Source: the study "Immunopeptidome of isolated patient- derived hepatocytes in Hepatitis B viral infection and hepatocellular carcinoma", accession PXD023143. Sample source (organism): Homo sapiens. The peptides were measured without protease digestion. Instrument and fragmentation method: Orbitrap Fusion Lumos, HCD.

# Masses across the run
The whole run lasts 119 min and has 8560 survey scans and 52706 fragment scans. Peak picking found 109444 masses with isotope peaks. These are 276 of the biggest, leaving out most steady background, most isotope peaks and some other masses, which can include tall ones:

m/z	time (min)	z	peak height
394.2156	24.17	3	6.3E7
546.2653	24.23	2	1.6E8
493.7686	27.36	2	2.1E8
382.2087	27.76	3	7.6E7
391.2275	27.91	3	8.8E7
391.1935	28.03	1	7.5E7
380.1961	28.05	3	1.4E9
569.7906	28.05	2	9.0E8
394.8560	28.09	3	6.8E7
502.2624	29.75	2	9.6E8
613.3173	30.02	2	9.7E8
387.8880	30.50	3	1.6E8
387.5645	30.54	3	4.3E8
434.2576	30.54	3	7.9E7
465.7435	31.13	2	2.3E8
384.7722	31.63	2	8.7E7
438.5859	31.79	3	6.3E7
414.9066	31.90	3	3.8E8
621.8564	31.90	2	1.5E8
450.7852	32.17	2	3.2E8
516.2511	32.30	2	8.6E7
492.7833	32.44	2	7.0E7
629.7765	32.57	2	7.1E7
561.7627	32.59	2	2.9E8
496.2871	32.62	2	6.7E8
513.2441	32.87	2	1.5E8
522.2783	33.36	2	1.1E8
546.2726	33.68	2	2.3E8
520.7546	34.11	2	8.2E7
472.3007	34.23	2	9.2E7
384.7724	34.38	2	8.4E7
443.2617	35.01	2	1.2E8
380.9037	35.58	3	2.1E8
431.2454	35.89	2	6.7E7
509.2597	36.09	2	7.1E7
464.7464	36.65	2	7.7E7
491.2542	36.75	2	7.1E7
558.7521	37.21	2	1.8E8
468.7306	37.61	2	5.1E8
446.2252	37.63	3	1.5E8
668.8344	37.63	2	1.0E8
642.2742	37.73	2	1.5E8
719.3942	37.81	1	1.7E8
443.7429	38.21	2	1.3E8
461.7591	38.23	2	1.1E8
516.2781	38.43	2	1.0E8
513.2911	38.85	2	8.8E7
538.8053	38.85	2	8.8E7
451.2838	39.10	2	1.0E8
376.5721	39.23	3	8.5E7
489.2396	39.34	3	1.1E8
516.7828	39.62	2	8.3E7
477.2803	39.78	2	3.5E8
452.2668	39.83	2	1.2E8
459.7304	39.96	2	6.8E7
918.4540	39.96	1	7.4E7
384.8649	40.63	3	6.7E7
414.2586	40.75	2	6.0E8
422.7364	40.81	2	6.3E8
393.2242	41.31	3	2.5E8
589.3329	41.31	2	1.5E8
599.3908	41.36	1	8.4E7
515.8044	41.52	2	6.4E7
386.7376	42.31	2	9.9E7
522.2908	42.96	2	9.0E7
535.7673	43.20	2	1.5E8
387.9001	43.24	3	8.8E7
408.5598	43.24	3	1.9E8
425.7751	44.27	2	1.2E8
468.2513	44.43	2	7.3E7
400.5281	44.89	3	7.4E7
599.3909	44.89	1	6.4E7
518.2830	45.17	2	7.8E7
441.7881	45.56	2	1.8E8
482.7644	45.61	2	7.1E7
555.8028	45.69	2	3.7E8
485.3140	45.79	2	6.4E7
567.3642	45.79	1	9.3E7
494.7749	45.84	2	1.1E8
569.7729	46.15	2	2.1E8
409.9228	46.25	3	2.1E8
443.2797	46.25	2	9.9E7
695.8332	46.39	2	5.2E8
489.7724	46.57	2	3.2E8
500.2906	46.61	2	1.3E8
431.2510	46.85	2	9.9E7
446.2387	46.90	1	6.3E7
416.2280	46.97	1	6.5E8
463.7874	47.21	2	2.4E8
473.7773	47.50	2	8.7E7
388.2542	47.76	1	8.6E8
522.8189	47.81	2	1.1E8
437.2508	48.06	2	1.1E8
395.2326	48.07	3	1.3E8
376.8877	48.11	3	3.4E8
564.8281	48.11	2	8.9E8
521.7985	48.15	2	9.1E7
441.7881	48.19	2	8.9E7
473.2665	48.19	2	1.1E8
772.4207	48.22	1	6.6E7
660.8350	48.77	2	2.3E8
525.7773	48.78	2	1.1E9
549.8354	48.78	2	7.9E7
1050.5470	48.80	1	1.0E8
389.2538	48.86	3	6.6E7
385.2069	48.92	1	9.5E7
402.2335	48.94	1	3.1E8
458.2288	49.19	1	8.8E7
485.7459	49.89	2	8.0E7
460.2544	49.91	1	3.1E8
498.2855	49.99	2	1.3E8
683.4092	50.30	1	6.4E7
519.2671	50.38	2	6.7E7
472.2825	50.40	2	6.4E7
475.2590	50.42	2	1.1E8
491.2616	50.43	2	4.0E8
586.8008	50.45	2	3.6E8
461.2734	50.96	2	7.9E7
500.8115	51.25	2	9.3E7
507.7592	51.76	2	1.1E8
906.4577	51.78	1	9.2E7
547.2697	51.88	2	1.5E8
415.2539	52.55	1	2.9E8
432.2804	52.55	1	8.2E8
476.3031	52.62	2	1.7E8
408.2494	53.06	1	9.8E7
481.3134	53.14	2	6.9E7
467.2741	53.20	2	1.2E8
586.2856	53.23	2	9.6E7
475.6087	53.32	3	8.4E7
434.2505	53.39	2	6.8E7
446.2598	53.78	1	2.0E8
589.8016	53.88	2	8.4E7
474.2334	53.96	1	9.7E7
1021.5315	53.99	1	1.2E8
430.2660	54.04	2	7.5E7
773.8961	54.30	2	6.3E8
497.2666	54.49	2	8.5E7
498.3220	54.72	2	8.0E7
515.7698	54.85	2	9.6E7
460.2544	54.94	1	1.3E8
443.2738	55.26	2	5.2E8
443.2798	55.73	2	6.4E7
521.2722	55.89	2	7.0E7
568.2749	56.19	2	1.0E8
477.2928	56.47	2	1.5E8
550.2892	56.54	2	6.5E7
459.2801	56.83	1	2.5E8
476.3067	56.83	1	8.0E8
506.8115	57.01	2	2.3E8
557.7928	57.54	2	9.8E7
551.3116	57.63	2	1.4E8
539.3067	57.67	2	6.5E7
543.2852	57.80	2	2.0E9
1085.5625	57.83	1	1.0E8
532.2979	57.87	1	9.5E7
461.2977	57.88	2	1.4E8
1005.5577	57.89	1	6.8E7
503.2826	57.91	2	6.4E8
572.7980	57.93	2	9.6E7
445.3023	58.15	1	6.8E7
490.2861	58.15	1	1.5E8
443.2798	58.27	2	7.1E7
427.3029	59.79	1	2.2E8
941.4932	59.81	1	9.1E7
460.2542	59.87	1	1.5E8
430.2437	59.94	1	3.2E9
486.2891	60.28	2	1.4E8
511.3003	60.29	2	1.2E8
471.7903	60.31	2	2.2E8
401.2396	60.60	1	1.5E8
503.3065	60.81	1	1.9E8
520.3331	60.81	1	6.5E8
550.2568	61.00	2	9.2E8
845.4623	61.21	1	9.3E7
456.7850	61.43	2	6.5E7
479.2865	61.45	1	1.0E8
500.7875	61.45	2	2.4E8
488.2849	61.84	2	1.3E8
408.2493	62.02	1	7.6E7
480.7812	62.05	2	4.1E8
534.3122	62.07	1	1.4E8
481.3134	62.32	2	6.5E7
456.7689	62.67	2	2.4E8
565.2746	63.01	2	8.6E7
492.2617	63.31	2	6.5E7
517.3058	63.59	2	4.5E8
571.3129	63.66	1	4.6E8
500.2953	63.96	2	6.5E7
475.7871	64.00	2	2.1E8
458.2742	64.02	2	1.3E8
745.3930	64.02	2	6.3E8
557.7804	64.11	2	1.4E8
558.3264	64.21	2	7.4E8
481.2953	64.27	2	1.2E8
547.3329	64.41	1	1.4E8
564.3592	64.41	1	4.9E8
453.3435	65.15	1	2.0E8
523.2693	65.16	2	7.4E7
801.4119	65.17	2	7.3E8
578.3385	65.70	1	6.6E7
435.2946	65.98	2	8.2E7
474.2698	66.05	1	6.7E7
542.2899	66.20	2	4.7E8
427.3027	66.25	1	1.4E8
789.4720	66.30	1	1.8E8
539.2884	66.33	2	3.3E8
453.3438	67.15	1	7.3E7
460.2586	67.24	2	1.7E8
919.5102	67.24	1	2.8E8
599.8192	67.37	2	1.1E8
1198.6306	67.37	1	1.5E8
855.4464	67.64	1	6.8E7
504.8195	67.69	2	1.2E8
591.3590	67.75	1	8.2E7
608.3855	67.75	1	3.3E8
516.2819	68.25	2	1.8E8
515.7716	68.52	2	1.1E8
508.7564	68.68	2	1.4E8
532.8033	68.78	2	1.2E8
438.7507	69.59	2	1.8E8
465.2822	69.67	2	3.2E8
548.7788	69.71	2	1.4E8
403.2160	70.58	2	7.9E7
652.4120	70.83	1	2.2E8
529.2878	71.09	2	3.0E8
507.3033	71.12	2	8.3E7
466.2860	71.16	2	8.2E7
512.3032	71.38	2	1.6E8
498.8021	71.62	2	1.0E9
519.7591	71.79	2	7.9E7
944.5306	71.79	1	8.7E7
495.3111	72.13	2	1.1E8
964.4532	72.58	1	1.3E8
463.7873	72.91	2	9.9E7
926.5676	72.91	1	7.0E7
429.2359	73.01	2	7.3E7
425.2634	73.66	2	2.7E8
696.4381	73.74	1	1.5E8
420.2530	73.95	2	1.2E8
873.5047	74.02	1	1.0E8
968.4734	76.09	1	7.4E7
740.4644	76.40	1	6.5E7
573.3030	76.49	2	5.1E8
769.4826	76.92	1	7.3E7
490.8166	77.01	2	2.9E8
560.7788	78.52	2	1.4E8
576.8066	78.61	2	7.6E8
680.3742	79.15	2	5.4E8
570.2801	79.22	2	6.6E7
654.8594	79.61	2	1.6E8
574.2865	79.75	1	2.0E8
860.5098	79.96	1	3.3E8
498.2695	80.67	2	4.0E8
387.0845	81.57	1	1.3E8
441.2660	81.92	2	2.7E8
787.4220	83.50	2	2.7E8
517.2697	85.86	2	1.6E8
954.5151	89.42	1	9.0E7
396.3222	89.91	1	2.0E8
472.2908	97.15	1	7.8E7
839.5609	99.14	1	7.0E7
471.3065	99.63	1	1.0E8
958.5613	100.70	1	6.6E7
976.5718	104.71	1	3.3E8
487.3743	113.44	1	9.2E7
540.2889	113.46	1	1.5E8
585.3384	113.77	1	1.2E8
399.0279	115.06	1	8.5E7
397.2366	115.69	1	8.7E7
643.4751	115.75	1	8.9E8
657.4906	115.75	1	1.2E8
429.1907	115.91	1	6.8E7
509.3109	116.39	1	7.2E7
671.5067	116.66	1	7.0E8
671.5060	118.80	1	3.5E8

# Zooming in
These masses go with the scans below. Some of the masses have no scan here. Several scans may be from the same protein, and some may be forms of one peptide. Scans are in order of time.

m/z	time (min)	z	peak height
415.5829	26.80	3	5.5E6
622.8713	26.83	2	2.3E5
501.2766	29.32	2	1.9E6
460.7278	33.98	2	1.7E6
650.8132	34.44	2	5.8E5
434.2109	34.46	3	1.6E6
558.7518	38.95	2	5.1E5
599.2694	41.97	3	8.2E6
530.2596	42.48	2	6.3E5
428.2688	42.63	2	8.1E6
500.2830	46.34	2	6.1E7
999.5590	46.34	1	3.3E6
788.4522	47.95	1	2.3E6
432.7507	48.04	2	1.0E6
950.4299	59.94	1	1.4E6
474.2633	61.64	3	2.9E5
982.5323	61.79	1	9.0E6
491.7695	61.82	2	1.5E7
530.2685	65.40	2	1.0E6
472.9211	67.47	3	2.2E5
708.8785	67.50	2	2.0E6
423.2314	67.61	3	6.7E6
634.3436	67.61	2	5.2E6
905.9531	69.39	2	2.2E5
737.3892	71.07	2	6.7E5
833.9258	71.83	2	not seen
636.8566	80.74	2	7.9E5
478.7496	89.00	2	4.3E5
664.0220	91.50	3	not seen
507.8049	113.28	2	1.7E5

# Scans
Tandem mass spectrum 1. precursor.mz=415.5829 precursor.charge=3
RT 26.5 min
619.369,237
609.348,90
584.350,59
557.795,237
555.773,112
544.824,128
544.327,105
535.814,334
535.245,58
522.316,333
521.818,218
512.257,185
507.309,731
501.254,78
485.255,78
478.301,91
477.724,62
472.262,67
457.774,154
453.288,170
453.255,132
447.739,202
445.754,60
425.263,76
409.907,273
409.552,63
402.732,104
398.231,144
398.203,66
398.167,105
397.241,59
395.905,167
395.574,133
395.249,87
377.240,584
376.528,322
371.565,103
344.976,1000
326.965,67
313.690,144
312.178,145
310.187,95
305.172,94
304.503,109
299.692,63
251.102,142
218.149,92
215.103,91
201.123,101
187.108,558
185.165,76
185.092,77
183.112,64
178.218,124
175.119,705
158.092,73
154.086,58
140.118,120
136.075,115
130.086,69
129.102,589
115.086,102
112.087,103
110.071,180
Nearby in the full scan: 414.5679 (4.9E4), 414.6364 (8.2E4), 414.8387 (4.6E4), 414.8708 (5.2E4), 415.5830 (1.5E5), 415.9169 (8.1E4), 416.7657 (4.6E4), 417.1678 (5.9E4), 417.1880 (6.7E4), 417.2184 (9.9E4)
Best hit: DVVRRPPIHR
How sure: 99%
Source protein: A-kinase anchor protein 13 (AKAP13, Q12802)
Identified fragments:
H immonium: 110.071
R-NH3 immonium: 112.087
y1-NH3: 158.092
y1: 175.119
a2: 187.108
b2: 215.103
y5²⁺: 310.187
y2: 312.178
b5²⁺: 313.690
y9³⁺: 377.240
precursor-NH3³⁺: 409.907
y3: 425.263
y7-NH3²⁺: 457.774
y8-NH3²⁺: 507.309
y4: 522.316
b9²⁺: 535.814
b5-NH3: 609.348
y5: 619.369

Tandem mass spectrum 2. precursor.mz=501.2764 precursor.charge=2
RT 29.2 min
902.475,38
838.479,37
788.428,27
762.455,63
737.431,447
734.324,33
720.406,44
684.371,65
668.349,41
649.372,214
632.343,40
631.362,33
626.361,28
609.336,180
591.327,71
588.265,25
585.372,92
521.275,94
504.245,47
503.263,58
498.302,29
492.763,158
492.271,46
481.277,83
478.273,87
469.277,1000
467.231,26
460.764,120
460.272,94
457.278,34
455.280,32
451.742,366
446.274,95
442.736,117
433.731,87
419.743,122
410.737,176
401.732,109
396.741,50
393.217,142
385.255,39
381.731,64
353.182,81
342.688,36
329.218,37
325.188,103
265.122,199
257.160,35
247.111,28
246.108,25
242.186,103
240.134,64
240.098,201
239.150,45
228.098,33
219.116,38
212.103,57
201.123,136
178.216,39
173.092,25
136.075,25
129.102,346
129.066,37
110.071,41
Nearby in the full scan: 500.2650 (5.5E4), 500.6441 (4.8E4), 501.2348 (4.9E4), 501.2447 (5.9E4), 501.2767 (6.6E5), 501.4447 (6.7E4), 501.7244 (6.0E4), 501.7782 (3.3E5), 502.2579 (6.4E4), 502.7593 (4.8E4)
Best hit: (pyro)-QQLKQKM(ox)V
How sure: 99%
Source protein: Twinfilin-2 (TWF2, Q6IBS0)
Identified fragments:
y2-CH4SO: 201.123
a2: 212.103
b2: 240.098
y2-H2O: 247.111
y2: 265.122
y5²⁺: 325.188
y3-CH4SO: 329.218
b3: 353.182
y6²⁺: 381.731
internal KQK: 385.255
y3: 393.217
b7-H2O²⁺: 433.731
b7²⁺: 442.736
y4-CH4SO: 457.278
precursor-CH4SO²⁺: 469.277
b4: 481.277
precursor-H2O²⁺: 492.271
precursor-NH3²⁺: 492.763
internal QLKQ: 498.302
y4-H2O: 503.263
y4-NH3: 504.245
y4: 521.275
y5-CH4SO: 585.372
b5-H2O: 591.327
b5: 609.336
y5-NH3: 632.343
y5: 649.372
b6-NH3: 720.406
b6: 737.431
y6: 762.455

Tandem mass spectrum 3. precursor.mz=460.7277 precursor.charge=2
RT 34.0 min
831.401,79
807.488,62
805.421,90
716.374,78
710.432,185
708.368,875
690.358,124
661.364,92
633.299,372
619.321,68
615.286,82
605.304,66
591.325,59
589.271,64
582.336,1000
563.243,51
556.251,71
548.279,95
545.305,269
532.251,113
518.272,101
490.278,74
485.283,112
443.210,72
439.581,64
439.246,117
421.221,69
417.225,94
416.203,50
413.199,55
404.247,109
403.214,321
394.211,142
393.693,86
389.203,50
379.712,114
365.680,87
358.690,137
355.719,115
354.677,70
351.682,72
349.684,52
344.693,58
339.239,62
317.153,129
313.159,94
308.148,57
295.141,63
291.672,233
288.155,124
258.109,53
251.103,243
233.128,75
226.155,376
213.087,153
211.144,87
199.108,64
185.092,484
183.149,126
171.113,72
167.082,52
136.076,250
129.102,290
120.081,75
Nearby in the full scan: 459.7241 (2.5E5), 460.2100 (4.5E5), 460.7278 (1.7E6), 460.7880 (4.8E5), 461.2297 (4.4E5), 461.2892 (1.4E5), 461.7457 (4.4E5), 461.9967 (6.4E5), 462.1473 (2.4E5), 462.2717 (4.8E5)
Best hit: DPYRTPTA
How sure: 99%
Source protein: Mitochondrial import inner membrane translocase subunit Tim22 (TIMM22, Q9Y584)
Identified fragments:
Y immonium: 136.076
internal TP-CO: 171.113
a2: 185.092
internal TP: 199.108
b2: 213.087
y3: 288.155
b5-H2O²⁺: 308.148
b5²⁺: 317.153
b6²⁺: 365.680
y4: 389.203
y7-H2O²⁺: 394.211
y7²⁺: 403.214
b7²⁺: 416.203
internal PYR: 417.225
internal YRT: 421.221
internal PYRT: 518.272
b4: 532.251
y5: 545.305
a5: 605.304
b5-H2O: 615.286
b5: 633.299
y6-H2O: 690.358
y6: 708.368
internal PYRTPT: 716.374
y7: 805.421
b7: 831.401

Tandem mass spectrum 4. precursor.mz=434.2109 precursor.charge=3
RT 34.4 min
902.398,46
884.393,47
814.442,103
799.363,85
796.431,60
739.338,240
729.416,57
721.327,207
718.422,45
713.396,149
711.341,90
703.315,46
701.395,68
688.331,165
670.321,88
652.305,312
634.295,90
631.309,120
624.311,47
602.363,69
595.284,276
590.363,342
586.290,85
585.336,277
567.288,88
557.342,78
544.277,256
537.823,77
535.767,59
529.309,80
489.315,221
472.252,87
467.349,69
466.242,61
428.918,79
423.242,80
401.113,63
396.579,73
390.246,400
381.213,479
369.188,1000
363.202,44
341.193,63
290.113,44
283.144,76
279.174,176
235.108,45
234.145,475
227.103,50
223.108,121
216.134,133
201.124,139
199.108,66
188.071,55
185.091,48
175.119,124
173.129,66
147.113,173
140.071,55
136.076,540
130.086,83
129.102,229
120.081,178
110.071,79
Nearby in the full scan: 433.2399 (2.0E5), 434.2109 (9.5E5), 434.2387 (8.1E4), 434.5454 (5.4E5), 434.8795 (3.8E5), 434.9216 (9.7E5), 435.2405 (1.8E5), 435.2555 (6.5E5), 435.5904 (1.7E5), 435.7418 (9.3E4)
Best hit: ETRPEGSYFSK
How sure: 99%
Source protein: PALM2-AKAP2 fusion protein (PALM2AKAP2, Q9Y2D5)
Identified fragments:
F immonium: 120.081
y1-H2O: 129.102
y1-NH3: 130.086
Y immonium: 136.076
y1: 147.113
internal PE-CO: 199.108
y2-H2O: 216.134
internal PE: 227.103
y2: 234.145
internal FS: 235.108
y3-H2O: 363.202
b3-H2O: 369.188
y3: 381.213
b4-H2O: 466.242
y9²⁺: 535.767
y4: 544.277
y10²⁺: 586.290
b5-H2O: 595.284
y5: 631.309
b6-H2O: 652.305
b6: 670.321
y6: 688.331
b7-H2O: 739.338
y7-H2O: 799.363
b8-H2O: 902.398

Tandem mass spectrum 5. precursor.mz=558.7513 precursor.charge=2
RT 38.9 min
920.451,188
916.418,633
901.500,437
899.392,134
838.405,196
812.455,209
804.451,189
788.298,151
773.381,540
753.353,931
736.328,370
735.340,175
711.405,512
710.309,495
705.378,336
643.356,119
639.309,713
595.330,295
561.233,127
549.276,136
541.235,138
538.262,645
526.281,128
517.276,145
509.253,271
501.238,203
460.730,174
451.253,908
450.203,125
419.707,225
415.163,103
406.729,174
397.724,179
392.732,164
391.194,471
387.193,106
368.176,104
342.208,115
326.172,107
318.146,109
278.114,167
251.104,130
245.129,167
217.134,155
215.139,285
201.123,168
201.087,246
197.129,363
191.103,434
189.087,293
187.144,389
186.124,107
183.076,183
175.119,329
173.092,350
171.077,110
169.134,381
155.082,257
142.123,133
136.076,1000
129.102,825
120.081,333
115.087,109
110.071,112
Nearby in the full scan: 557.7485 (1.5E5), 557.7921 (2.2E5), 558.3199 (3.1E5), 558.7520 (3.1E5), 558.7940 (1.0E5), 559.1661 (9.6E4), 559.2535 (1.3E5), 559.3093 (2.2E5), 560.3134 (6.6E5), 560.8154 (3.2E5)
Best hit: EAYNTFSER
How sure: 99%
Source protein: Coagulation factor V (F5, P12259)
Identified fragments:
F immonium: 120.081
Y immonium: 136.076
a2: 173.092
y1: 175.119
b2-H2O: 183.076
b2: 201.087
y6-H2O²⁺: 368.176
y3: 391.194
y7-NH3²⁺: 450.203
y4: 538.262
b5-H2O: 561.233
y5: 639.309
y6-H2O: 735.340
y6-NH3: 736.328
y6: 753.353
y7-NH3: 899.392
y7: 916.418

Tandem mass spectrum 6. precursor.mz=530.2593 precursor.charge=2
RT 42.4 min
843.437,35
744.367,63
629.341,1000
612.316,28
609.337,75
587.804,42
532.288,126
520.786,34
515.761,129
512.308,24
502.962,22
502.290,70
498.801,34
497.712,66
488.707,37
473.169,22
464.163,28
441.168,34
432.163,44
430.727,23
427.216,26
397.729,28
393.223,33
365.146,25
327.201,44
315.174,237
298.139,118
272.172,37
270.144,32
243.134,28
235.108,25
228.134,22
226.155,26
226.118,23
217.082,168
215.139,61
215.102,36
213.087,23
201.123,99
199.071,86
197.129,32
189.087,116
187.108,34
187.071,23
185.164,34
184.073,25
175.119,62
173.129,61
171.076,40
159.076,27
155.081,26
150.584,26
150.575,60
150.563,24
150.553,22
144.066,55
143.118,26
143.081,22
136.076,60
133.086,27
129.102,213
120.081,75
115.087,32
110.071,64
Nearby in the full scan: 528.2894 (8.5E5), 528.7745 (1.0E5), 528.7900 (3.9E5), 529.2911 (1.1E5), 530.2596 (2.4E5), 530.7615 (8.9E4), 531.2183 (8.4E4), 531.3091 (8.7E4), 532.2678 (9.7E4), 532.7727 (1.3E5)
Best hit: DTVDPPYPR
How sure: 99%
Source protein: Vitronectin (VTN, P04004)
Identified fragments:
Y immonium: 136.076
internal TV-CO: 173.129
y1: 175.119
internal VD-CO: 187.108
a2: 189.087
b2-H2O: 199.071
internal TV: 201.123
internal DP: 213.087
internal VD: 215.102
b2: 217.082
y2: 272.172
b3-H2O: 298.139
y5²⁺: 315.174
y4: 532.288
y5-NH3: 612.316
y5: 629.341
y6: 744.367
y7: 843.437

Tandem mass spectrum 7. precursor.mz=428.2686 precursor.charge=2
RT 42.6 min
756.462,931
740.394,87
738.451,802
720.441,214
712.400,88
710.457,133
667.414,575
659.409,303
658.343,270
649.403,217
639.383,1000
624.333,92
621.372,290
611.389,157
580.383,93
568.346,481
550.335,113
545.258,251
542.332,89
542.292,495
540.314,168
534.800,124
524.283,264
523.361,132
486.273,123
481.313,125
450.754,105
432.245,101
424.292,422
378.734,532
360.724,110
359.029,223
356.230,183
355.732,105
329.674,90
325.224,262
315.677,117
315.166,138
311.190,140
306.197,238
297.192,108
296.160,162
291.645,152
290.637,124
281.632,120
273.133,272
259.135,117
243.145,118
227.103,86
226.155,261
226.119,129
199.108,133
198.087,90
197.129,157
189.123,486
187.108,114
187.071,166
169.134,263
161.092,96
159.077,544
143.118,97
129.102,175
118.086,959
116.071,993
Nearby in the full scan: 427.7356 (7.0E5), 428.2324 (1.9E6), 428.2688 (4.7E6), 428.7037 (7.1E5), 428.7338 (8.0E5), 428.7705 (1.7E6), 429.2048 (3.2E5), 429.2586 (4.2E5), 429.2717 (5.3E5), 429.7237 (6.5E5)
Best hit: VPKVVGSAV
How sure: 99%
Source protein: YTH domain-containing family protein 2 (YTHDF2, Q9Y5A9)
Identified fragments:
y1: 118.086
internal SA: 159.077
a2: 169.134
y2: 189.123
b2: 197.129
internal PK: 226.155
y4-H2O: 315.166
b3: 325.224
b8-H2O²⁺: 360.724
y8²⁺: 378.734
b4: 424.292
y5: 432.245
internal PKVVG: 481.313
b5: 523.361
internal PKVVGS: 568.346
b6: 580.383
b7-H2O: 649.403
y7: 659.409
b7: 667.414
a8: 710.457
b8-H2O: 720.441
b8: 738.451
y8: 756.462

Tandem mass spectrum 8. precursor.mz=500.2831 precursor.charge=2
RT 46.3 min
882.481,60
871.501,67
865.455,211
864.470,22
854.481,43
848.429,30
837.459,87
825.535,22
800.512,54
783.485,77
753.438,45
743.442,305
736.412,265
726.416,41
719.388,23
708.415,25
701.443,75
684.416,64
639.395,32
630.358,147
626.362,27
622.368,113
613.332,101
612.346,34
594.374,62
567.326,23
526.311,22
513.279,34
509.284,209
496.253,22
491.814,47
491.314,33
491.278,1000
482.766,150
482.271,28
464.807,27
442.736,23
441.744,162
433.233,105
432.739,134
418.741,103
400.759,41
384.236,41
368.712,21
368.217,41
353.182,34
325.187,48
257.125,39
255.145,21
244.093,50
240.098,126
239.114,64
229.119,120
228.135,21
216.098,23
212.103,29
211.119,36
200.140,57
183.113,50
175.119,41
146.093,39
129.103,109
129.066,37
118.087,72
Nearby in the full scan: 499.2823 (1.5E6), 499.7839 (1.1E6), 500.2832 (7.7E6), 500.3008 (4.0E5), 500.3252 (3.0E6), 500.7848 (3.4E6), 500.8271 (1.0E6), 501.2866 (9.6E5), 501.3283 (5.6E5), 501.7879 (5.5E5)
Best hit: QQIRINEV
How sure: 99%
Source protein: Twinfilin-2 (TWF2, Q6IBS0)
Identified fragments:
y1: 118.087
internal IN-CO: 200.140
internal NE-CO: 216.098
internal IN: 228.135
y2-H2O: 229.119
b2-H2O: 239.114
b2-NH3: 240.098
internal NE: 244.093
b4-NH3²⁺: 255.145
b2: 257.125
b3-NH3: 353.182
b6-H2O²⁺: 368.217
b6-NH3²⁺: 368.712
internal RIN: 384.236
b7-H2O²⁺: 432.739
b7-NH3²⁺: 433.233
b7²⁺: 441.744
precursor-H2O²⁺: 491.278
b4-NH3: 509.284
internal RINE: 513.279
b4: 526.311
y5-H2O: 612.346
y5-NH3: 613.332
b5-NH3: 622.368
y5: 630.358
b5: 639.395
y6-NH3: 726.416
b6-NH3: 736.412
y6: 743.442
b6: 753.438
y7-NH3: 854.481
b7-H2O: 864.470
b7-NH3: 865.455
y7: 871.501
b7: 882.481

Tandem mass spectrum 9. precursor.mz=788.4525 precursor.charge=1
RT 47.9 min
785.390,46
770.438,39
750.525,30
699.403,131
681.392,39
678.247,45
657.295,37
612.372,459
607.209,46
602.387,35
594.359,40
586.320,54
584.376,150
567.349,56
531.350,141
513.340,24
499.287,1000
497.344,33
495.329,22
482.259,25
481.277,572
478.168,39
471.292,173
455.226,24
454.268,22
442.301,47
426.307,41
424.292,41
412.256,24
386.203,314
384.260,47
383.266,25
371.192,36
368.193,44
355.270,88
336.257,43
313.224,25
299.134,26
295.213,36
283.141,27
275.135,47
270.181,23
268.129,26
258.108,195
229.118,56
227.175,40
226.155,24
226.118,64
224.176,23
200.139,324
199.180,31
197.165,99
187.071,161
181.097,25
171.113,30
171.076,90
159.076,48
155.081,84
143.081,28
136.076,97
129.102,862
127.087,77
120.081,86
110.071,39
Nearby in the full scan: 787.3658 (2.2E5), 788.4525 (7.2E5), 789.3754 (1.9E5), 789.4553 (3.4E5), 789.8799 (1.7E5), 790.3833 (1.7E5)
Best hit: DAAKLLSA
How sure: 99%
Source protein: Protein diaphanous homolog 1 (DIAPH1, O60610)
Identified fragments:
internal AA: 143.081
a2: 159.076
b2: 187.071
internal LL-CO: 199.180
internal AK: 200.139
internal LL: 227.175
b3: 258.108
internal AKL: 313.224
internal KLL: 355.270
b4-H2O: 368.193
internal AAKL: 384.260
b4: 386.203
internal AKLL: 426.307
internal KLLS: 442.301
a5: 471.292
b5-H2O: 481.277
b5-NH3: 482.259
b5: 499.287
y5-H2O: 513.340
y5: 531.350
y6-H2O: 584.376
b6-H2O: 594.359
y6: 602.387
b6: 612.372
b7-H2O: 681.392
b7: 699.403
precursor-H2O: 770.438

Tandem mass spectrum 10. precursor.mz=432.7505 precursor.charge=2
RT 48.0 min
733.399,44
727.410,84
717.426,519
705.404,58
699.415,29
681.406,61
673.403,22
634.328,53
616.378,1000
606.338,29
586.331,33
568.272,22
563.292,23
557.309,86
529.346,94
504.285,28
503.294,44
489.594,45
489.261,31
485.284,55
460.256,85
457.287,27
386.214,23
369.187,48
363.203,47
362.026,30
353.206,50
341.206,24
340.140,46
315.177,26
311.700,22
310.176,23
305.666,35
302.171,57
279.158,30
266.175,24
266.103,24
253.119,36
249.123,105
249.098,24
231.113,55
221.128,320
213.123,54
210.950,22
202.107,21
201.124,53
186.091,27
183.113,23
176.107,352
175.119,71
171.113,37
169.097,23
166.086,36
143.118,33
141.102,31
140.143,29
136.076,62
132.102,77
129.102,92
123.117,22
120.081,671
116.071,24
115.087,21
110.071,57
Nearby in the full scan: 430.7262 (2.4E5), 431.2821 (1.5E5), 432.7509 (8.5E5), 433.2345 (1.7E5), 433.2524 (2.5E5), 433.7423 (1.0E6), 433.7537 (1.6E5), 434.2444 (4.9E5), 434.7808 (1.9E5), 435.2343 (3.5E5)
Best hit: FTSARAVL
How sure: 99%
Source protein: PALM2-AKAP2 fusion protein (PALM2AKAP2, Q9Y2D5)
Identified fragments:
F immonium: 120.081
y1: 132.102
internal AV-CO: 143.118
internal AV: 171.113
a2: 221.128
b2-H2O: 231.113
b2: 249.123
internal SAR: 315.177
internal SARA: 386.214
y5: 529.346
b5: 563.292
a6: 606.338
y6: 616.378
b6: 634.328
y7-H2O: 699.415
a7: 705.404
y7: 717.426
b7: 733.399

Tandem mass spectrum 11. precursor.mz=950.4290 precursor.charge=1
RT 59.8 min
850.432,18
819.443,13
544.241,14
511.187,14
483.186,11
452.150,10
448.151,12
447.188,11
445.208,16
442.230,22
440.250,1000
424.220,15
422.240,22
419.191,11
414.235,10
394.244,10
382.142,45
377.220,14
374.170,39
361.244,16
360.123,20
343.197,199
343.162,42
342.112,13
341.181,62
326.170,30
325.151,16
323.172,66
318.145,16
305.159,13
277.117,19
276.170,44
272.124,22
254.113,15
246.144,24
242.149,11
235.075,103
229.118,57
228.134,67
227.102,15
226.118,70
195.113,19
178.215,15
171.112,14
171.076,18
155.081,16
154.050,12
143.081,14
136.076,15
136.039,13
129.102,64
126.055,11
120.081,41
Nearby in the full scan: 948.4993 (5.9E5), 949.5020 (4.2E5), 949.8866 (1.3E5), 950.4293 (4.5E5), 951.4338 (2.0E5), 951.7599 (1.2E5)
Best hit: SM(ox)FEPPQV
How sure: 99%
Source protein: PALM2-AKAP2 fusion protein (PALM2AKAP2, Q9Y2D5)
Identified fragments:
F immonium: 120.081
b2-CH4SO: 171.076
internal PP: 195.113
internal PQ: 226.118
internal EP: 227.102
y2-H2O: 228.134
b2: 235.075
y2: 246.144
internal FE: 277.117
b3-CH4SO: 318.145
internal PPQ: 323.172
y3: 343.197
internal FEP: 374.170
b3: 382.142
y4-H2O: 422.240
y4: 440.250
b4-CH4SO: 447.188
b4: 511.187
b5-CH4SO: 544.241

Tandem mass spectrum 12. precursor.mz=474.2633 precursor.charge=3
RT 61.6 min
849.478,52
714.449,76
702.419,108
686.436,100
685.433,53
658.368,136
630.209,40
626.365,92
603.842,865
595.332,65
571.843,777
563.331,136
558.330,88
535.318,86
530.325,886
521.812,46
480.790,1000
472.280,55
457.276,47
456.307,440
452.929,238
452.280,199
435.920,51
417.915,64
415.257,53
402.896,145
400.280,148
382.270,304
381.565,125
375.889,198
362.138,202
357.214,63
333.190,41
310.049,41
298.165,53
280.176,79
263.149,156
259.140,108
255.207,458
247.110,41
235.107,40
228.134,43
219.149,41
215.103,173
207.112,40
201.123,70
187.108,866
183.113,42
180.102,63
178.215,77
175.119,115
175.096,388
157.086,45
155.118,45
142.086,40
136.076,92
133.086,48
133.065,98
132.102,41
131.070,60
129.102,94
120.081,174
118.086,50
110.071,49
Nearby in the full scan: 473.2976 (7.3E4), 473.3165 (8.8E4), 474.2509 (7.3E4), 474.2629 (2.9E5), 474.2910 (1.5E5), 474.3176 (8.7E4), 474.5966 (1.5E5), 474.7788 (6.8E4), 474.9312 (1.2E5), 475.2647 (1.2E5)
Best hit: DVM(ox)VGPFKLRSR
How sure: 90%
Source protein: PALM2-AKAP2 fusion protein (PALM2AKAP2, Q9Y2D5)
Identified fragments:
F immonium: 120.081
y1: 175.119
a2: 187.108
b2: 215.103
internal VM(ox): 247.110
b3: 362.138
y10³⁺: 402.896
y11³⁺: 435.920
y7²⁺: 452.280
precursor-CH4SO³⁺: 452.929
y8-NH3²⁺: 472.280
y8²⁺: 480.790
y9-NH3²⁺: 521.812
y9²⁺: 530.325
y10-CH4SO²⁺: 571.843
y10-NH3²⁺: 595.332
y10²⁺: 603.842

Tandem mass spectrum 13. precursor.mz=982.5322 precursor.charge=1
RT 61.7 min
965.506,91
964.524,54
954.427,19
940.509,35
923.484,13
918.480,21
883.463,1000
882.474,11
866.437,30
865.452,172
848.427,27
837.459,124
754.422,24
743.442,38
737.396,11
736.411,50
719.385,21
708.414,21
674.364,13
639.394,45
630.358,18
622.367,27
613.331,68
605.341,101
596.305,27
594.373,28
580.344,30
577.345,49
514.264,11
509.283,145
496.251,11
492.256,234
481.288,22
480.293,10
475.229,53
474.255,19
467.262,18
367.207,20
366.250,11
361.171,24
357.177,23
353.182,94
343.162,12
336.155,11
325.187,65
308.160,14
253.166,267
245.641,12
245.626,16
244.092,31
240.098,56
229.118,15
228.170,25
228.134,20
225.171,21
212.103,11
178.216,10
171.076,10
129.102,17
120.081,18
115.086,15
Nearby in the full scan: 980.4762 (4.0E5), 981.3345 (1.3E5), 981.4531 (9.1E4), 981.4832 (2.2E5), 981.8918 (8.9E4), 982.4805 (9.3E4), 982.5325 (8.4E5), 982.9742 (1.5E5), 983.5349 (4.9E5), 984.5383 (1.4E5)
Compared with scan 8, the neutral mass is about 17.03 Da lighter. Shared peaks include that scan's y5 and y6. Shifted by that mass: that scan's b2 to 240.098, b4 to 509.283, b5 to 622.367, b6 to 736.411, b7 to 865.452.
Best hit: (pyro)-QQIRINEV
How sure: 99%
Source protein: Twinfilin-2 (TWF2, Q6IBS0)
Identified fragments:
a2: 212.103
y2-H2O: 229.118
b2: 240.098
a3: 325.187
y3-H2O: 343.162
b3: 353.182
internal INE: 357.177
y3: 361.171
y4: 474.255
a4: 481.288
b4-NH3: 492.256
b4: 509.283
a5: 594.373
b5-NH3: 605.341
y5-NH3: 613.331
b5: 622.367
y5: 630.358
a6: 708.414
b6-NH3: 719.385
b6: 736.411
y6: 743.442
a7: 837.459
b7-NH3: 848.427
b7: 865.452
precursor-H2O: 964.524
precursor-NH3: 965.506

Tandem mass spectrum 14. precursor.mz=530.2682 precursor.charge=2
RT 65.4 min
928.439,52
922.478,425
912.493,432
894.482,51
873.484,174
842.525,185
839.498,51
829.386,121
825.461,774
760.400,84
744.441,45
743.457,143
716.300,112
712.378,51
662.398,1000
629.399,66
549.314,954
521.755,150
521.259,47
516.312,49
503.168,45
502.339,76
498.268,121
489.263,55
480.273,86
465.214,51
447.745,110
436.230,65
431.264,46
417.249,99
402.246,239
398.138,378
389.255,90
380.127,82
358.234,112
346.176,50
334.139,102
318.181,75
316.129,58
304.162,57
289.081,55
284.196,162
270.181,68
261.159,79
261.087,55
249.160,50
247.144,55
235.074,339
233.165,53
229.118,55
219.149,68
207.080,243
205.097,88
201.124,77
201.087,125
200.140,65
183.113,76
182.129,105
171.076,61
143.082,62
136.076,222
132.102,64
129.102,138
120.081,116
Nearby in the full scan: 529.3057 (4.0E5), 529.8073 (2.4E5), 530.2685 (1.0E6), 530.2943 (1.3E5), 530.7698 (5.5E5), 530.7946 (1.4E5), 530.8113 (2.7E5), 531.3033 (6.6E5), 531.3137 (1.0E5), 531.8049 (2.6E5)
Best hit: M(ox)SYLFRNI
How sure: 99%
Source protein: Phosphoribosyl pyrophosphate synthase-associated protein 2 (PRPSAP2, O60256)
Identified fragments:
F immonium: 120.081
y1: 132.102
Y immonium: 136.076
b2-CH4SO: 171.076
a2: 207.080
y2-NH3: 229.118
internal LF-CO: 233.165
b2: 235.074
internal LF: 261.159
b3-CH4SO: 334.139
b3-H2O: 380.127
b3: 398.138
y3: 402.246
y7-H2O²⁺: 447.745
precursor-CH4SO²⁺: 498.268
precursor-H2O²⁺: 521.259
precursor-NH3²⁺: 521.755
y4: 549.314
y5: 662.398
y6: 825.461
y7-H2O: 894.482
y7: 912.493
b7: 928.439

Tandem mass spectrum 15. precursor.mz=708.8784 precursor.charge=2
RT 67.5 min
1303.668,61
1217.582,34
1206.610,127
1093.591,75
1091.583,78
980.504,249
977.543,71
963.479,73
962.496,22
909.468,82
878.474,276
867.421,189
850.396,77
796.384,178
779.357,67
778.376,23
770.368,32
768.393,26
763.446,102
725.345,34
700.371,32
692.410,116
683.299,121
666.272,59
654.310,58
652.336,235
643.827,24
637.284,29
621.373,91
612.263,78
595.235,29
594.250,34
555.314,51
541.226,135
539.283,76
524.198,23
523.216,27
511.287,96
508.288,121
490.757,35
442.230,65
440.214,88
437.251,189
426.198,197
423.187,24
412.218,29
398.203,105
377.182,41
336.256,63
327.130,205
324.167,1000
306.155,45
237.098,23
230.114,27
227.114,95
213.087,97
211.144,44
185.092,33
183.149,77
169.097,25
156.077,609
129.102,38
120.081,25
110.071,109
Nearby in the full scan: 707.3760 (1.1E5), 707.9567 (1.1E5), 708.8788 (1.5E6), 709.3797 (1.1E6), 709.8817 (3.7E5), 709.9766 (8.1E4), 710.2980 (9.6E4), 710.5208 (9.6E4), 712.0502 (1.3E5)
Best hit: IPDNVDAALALPAH
How sure: 99%
Source protein: Vitronectin (VTN, P04004)
Identified fragments:
H immonium: 110.071
y1: 156.077
internal PA: 169.097
a2: 183.149
internal PD-CO: 185.092
b2: 211.144
internal PD: 213.087
y2: 227.114
y3-H2O: 306.155
y3: 324.167
internal PDN: 327.130
a4: 412.218
b4-NH3: 423.187
internal PDNV: 426.198
y4: 437.251
b4: 440.214
y5: 508.288
a5: 511.287
b5: 539.283
internal PDNVD: 541.226
internal PDNVDA: 612.263
y6: 621.373
b6-NH3: 637.284
y13-NH3²⁺: 643.827
y13²⁺: 652.336
b6: 654.310
y7: 692.410
precursor-NH3²⁺: 700.371
b7: 725.345
y8: 763.446
a8: 768.393
b8-H2O: 778.376
b8-NH3: 779.357
b8: 796.384
y9: 878.474
b9: 909.468
b10-H2O: 962.496
b10-NH3: 963.479
y10: 977.543
b10: 980.504
y11: 1091.583
b11: 1093.591
y12: 1206.610
y13: 1303.668

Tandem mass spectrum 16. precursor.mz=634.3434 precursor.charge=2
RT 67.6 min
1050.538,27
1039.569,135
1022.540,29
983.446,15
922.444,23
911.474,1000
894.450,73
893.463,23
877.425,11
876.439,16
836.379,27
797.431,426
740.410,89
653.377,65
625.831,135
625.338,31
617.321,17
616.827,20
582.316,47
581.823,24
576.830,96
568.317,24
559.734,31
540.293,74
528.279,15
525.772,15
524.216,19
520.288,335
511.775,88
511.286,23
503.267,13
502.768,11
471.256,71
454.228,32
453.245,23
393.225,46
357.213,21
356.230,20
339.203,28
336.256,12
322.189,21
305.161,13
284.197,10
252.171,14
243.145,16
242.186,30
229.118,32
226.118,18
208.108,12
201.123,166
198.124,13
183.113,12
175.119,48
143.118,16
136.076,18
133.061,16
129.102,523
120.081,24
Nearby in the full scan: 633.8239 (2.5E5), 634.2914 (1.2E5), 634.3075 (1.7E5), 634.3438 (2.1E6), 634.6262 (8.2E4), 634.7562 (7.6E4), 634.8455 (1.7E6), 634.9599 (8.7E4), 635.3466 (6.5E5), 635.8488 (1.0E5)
Best hit: DLKNGSLFAFR
How sure: 99%
Source protein: Vitronectin (VTN, P04004)
Identified fragments:
F immonium: 120.081
y1: 175.119
a2: 201.123
b2: 229.118
internal LK: 242.186
internal KN: 243.145
y2-NH3: 305.161
y2: 322.189
b3-H2O: 339.203
internal LKN: 356.230
b3: 357.213
y3: 393.225
b4-H2O: 453.245
b4-NH3: 454.228
b4: 471.256
y9-H2O²⁺: 511.286
y9-NH3²⁺: 511.775
y9²⁺: 520.288
b5: 528.279
y4: 540.293
y10-NH3²⁺: 568.317
y10²⁺: 576.830
precursor-H2O²⁺: 625.338
precursor-NH3²⁺: 625.831
y5: 653.377
y6: 740.410
y7: 797.431
y8-H2O: 893.463
y8-NH3: 894.450
y8: 911.474
y9-NH3: 1022.540
y9: 1039.569

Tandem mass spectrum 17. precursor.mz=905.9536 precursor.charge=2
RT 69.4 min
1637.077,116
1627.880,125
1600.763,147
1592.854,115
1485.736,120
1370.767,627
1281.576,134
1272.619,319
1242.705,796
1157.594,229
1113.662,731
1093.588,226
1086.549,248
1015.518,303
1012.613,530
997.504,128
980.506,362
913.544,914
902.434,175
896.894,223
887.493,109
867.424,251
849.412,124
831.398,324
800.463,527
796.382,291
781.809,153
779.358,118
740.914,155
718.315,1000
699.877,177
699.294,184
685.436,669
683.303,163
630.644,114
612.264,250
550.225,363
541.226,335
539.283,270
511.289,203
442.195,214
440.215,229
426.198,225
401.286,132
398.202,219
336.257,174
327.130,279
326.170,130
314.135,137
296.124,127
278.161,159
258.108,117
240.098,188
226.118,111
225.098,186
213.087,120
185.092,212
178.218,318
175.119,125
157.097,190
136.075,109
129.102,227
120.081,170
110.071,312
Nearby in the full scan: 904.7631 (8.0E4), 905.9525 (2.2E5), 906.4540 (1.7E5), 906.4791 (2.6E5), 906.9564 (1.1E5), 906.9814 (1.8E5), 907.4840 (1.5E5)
Relative to scan 15, the neutral mass is about 394.15 Da heavier. Shared peaks include that scan's b4, b5, b8, b10 and b11. Moved by the same mass: that scan's y1 to 550.225 (y5 here), y3 to 718.315 (y7 here), y4 to 831.398 (y8 here), y5 to 902.434 (y9 here), y6 to 1015.518 (y10 here).
Best hit: IPDNVDAALALPAHSYSG
How sure: 99%
Source protein: Vitronectin (VTN, P04004)
Identified fragments:
H immonium: 110.071
Y immonium: 136.075
internal DAA: 258.108
b3: 326.170
internal PDN: 327.130
internal PDNV: 426.198
b4: 440.215
a5: 511.289
b5: 539.283
internal PDNVD: 541.226
y5: 550.225
internal PDNVDA: 612.264
b14²⁺: 699.877
y7: 718.315
b8-NH3: 779.358
b8: 796.382
y8: 831.398
y17²⁺: 849.412
y9: 902.434
b10: 980.506
y10-H2O: 997.504
y10: 1015.518
y11: 1086.549
b11: 1093.588
y12: 1157.594
y13: 1272.619
y15: 1485.736
y16: 1600.763

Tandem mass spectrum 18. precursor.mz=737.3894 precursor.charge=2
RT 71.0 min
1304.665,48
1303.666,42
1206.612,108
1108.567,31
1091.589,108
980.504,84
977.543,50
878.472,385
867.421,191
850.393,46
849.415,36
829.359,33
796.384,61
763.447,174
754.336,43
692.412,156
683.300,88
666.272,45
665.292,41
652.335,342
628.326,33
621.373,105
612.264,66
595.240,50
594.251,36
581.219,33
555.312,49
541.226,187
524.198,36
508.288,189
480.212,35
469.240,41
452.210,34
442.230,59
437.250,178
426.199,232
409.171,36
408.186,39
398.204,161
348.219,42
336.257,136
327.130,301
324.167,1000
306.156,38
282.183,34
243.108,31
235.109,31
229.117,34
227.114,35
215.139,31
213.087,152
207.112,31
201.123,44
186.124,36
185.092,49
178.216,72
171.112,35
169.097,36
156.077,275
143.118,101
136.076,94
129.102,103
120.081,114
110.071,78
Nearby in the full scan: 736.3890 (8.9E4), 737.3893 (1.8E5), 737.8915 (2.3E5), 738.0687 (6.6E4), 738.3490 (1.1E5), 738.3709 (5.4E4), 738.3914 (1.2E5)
Compared with scan 15, the neutral mass is about 57.02 Da heavier. The peaks in common include that scan's y7, y8, y9, y10, y11, y12, y13 and y13²⁺.
Best hit: GIPDNVDAALALPAH
How sure: 99%
Source protein: Vitronectin (VTN, P04004)
Identified fragments:
H immonium: 110.071
a2: 143.118
y1: 156.077
internal PA: 169.097
b2: 171.112
internal PD-CO: 185.092
internal PD: 213.087
y2: 227.114
internal ALP: 282.183
y3-H2O: 306.156
y3: 324.167
internal PDN: 327.130
internal PDNV: 426.199
y4: 437.250
b5-NH3: 480.212
y5: 508.288
internal PDNVD: 541.226
internal PDNVDA: 612.264
y6: 621.373
y13²⁺: 652.335
y7: 692.412
y8: 763.447
y9: 878.472
y10: 977.543
y11: 1091.589
y12: 1206.612
y13: 1303.666
y13 13C: 1304.665

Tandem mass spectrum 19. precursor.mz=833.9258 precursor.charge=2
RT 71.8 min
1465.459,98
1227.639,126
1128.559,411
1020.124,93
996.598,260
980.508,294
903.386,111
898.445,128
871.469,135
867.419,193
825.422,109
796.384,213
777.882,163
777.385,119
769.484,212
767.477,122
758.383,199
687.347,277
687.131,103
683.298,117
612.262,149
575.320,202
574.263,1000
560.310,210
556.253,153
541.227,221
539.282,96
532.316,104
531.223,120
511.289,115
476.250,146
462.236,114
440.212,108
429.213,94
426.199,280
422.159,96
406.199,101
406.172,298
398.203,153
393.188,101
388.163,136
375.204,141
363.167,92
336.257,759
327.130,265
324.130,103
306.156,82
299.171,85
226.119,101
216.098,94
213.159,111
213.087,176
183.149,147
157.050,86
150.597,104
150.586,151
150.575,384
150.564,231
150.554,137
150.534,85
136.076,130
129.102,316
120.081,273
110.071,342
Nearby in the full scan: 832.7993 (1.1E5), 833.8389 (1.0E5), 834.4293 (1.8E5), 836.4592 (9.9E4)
Compared with scan 17, this peptide measures about 144.06 Da lighter. Recurring here: that scan's b4, b5, b8 and b10. Moved by the same mass: scan 17's y5 to 406.172 (y3 here), y7 to 574.263 (y5 here), y8 to 687.347 (y6 here), y9 to 758.383 (y7 here), y10 to 871.469 (y8 here).
Best hit: IPDNVDAALALPAHSY
How sure: 99%
Source protein: Vitronectin (VTN, P04004)
Identified fragments:
H immonium: 110.071
Y immonium: 136.076
a2: 183.149
internal PAH: 306.156
internal PDN: 327.130
y3-H2O: 388.163
internal PAHS: 393.188
y3: 406.172
internal PDNV: 426.199
b4: 440.212
a5: 511.289
b5: 539.282
internal PDNVD: 541.227
y5-H2O: 556.253
y5: 574.263
internal PDNVDA: 612.262
y6: 687.347
y7: 758.383
y15²⁺: 777.385
y15²⁺ 13C: 777.882
b8: 796.384
y8: 871.469
b10: 980.508
y11: 1128.559
y12: 1227.639

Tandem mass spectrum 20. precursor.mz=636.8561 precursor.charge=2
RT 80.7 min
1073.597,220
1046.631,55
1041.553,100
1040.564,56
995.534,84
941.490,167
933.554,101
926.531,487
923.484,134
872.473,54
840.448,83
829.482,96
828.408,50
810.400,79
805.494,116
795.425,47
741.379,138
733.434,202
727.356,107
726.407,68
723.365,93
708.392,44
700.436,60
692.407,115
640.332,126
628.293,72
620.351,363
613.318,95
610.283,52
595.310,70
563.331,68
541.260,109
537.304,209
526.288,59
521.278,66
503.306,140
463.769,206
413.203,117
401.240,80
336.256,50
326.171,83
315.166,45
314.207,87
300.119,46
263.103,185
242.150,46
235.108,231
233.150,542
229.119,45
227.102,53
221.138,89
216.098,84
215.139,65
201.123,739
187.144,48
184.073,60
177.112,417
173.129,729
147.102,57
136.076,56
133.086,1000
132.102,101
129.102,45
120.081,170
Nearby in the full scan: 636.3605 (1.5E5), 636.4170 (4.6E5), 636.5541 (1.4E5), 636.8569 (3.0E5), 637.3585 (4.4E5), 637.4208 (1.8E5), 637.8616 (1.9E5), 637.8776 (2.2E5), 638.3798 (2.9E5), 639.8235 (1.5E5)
Best hit: TVISPDLSQVTL
How sure: 99%
Source protein: Coagulation factor V (F5, P12259)
Identified fragments:
y1: 132.102
a2: 173.129
b2: 201.123
y2-H2O: 215.139
y2: 233.150
internal SPD: 300.119
b3: 314.207
internal SQV: 315.166
internal PDL: 326.171
b4: 401.240
internal ISPD: 413.203
internal PDLSQ: 541.260
b6-H2O: 595.310
b6: 613.318
internal PDLSQV: 640.332
b7-H2O: 708.392
b7: 726.407
b8-H2O: 795.425
y8: 872.473
b9-H2O: 923.484
b9: 941.490
b10: 1040.564

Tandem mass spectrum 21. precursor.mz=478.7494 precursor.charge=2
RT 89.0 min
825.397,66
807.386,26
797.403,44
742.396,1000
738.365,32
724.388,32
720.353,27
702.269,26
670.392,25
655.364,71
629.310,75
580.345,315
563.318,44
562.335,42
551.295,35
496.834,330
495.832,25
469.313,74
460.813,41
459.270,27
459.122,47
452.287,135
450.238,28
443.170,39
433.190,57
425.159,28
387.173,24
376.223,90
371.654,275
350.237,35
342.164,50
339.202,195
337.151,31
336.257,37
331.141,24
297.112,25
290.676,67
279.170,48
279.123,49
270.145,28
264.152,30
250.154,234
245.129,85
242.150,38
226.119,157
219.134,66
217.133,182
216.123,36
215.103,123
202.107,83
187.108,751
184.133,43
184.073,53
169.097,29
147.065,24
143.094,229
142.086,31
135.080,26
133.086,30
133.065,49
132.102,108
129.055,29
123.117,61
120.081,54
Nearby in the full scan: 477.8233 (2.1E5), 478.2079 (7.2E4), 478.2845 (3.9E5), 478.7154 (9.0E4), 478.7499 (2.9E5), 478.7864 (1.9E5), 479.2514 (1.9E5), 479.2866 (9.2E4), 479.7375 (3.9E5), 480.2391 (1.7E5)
Best hit: none found

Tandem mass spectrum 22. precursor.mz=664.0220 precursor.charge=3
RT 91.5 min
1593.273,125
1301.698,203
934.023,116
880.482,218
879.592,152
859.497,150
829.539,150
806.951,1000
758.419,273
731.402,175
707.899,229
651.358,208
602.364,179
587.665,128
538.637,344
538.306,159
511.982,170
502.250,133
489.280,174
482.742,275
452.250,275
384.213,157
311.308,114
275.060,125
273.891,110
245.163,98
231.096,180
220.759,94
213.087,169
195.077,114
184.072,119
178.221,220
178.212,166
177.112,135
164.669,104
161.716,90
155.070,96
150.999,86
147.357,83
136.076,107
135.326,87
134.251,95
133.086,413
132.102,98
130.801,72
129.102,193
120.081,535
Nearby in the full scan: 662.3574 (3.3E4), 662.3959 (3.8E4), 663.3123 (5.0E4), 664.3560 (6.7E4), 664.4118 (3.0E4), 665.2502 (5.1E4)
Best hit: ETFPTILEEAKELVGRAS
How sure: 99%
Source protein: Protein diaphanous homolog 1 (DIAPH1, O60610)
Identified fragments:
F immonium: 120.081
b2-H2O: 213.087
b2: 231.096
y5: 489.280
y6: 602.364
y12²⁺: 651.358
y13²⁺: 707.899
y7: 731.402
y14²⁺: 758.419
y15²⁺: 806.951
y8: 859.497
y16²⁺: 880.482
y12: 1301.698

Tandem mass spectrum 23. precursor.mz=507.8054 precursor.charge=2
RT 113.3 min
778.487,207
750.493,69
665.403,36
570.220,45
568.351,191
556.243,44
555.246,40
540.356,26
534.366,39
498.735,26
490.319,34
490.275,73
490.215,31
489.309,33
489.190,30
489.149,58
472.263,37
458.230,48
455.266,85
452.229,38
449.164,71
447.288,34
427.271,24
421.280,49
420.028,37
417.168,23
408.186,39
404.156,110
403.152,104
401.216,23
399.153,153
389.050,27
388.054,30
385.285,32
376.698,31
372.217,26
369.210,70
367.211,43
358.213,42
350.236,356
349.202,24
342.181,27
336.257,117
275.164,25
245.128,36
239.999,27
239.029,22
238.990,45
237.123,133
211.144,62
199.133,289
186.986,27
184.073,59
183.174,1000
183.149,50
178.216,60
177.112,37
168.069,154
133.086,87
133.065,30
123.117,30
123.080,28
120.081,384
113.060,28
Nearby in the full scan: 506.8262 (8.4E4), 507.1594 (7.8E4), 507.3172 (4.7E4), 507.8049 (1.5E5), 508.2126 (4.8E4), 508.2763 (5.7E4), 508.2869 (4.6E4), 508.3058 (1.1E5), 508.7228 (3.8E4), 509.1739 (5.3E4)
Best hit: LPFPLPLFA
How sure: 99%
Source protein: NADH dehydrogenase [ubiquinone] 1 alpha subcomplex subunit 9, mitochondrial (NDUFA9, Q16795)
Identified fragments:
F immonium: 120.081
a2: 183.149
b2: 211.144
y2: 237.123
internal PFP: 342.181
b3: 358.213
internal PLPL: 421.280
a4: 427.271
b4: 455.266
a5: 540.356
b5: 568.351
b6: 665.403
a7: 750.493
b7: 778.487

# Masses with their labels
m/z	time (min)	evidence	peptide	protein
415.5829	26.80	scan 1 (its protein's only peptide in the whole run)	DVVRRPPIHR	AKAP13 (rests on one peptide)
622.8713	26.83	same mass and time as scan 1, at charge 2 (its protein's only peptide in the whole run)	DVVRRPPIHR	AKAP13 (rests on one peptide)
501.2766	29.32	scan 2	(pyro)-QQLKQKM(ox)V	TWF2
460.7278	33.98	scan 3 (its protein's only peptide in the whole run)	DPYRTPTA	TIMM22 (rests on one peptide)
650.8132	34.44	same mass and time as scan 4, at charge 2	ETRPEGSYFSK	PALM2AKAP2
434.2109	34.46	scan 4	ETRPEGSYFSK	PALM2AKAP2
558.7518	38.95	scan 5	EAYNTFSER	F5
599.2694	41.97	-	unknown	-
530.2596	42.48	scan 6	DTVDPPYPR	VTN
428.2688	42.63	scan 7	VPKVVGSAV	YTHDF2
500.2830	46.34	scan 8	QQIRINEV	TWF2
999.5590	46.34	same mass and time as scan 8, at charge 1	QQIRINEV	TWF2
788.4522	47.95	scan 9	DAAKLLSA	DIAPH1
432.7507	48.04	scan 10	FTSARAVL	PALM2AKAP2
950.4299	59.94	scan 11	SM(ox)FEPPQV	PALM2AKAP2
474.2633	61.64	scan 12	DVM(ox)VGPFKLRSR	PALM2AKAP2
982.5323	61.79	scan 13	(pyro)-QQIRINEV	TWF2
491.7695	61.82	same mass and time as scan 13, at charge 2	(pyro)-QQIRINEV	TWF2
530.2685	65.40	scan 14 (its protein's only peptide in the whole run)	M(ox)SYLFRNI	PRPSAP2 (rests on one peptide)
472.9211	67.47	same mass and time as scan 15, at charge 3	IPDNVDAALALPAH	VTN
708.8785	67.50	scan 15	IPDNVDAALALPAH	VTN
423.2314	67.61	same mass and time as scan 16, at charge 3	DLKNGSLFAFR	VTN
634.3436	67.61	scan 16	DLKNGSLFAFR	VTN
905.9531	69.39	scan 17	IPDNVDAALALPAHSYSG	VTN
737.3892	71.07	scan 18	GIPDNVDAALALPAH	VTN
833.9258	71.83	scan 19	IPDNVDAALALPAHSY	VTN
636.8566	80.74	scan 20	TVISPDLSQVTL	F5
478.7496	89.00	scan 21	unknown	-
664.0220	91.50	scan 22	ETFPTILEEAKELVGRAS	DIAPH1
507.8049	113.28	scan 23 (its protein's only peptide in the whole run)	LPFPLPLFA	NDUFA9 (rests on one peptide)

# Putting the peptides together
- Scans 2, 8 and 13: 2 peptides of Twinfilin-2 (TWF2, Q6IBS0). These scans cover residues 155-162 and 191-198 of its 349 residues.
- Scans 4, 10, 11 and 12: 4 peptides of PALM2-AKAP2 fusion protein (PALM2AKAP2, Q9Y2D5). These scans cover residues 668-675, 853-860, 904-914 and 934-945 of its 1103 residues.
- Scans 5 and 20: 2 peptides of Coagulation factor V (F5, P12259). These scans cover residues 1054-1062 and 1184-1195 of its 2224 residues.
- Scans 6, 15, 16, 17, 18 and 19: 6 peptides of Vitronectin (VTN, P04004). These scans cover residues 166-176, 249-267 and 455-463 of its 478 residues.
- Scans 9 and 22: 2 peptides of Protein diaphanous homolog 1 (DIAPH1, O60610). These scans cover residues 258-265 and 1255-1272 of its 1272 residues.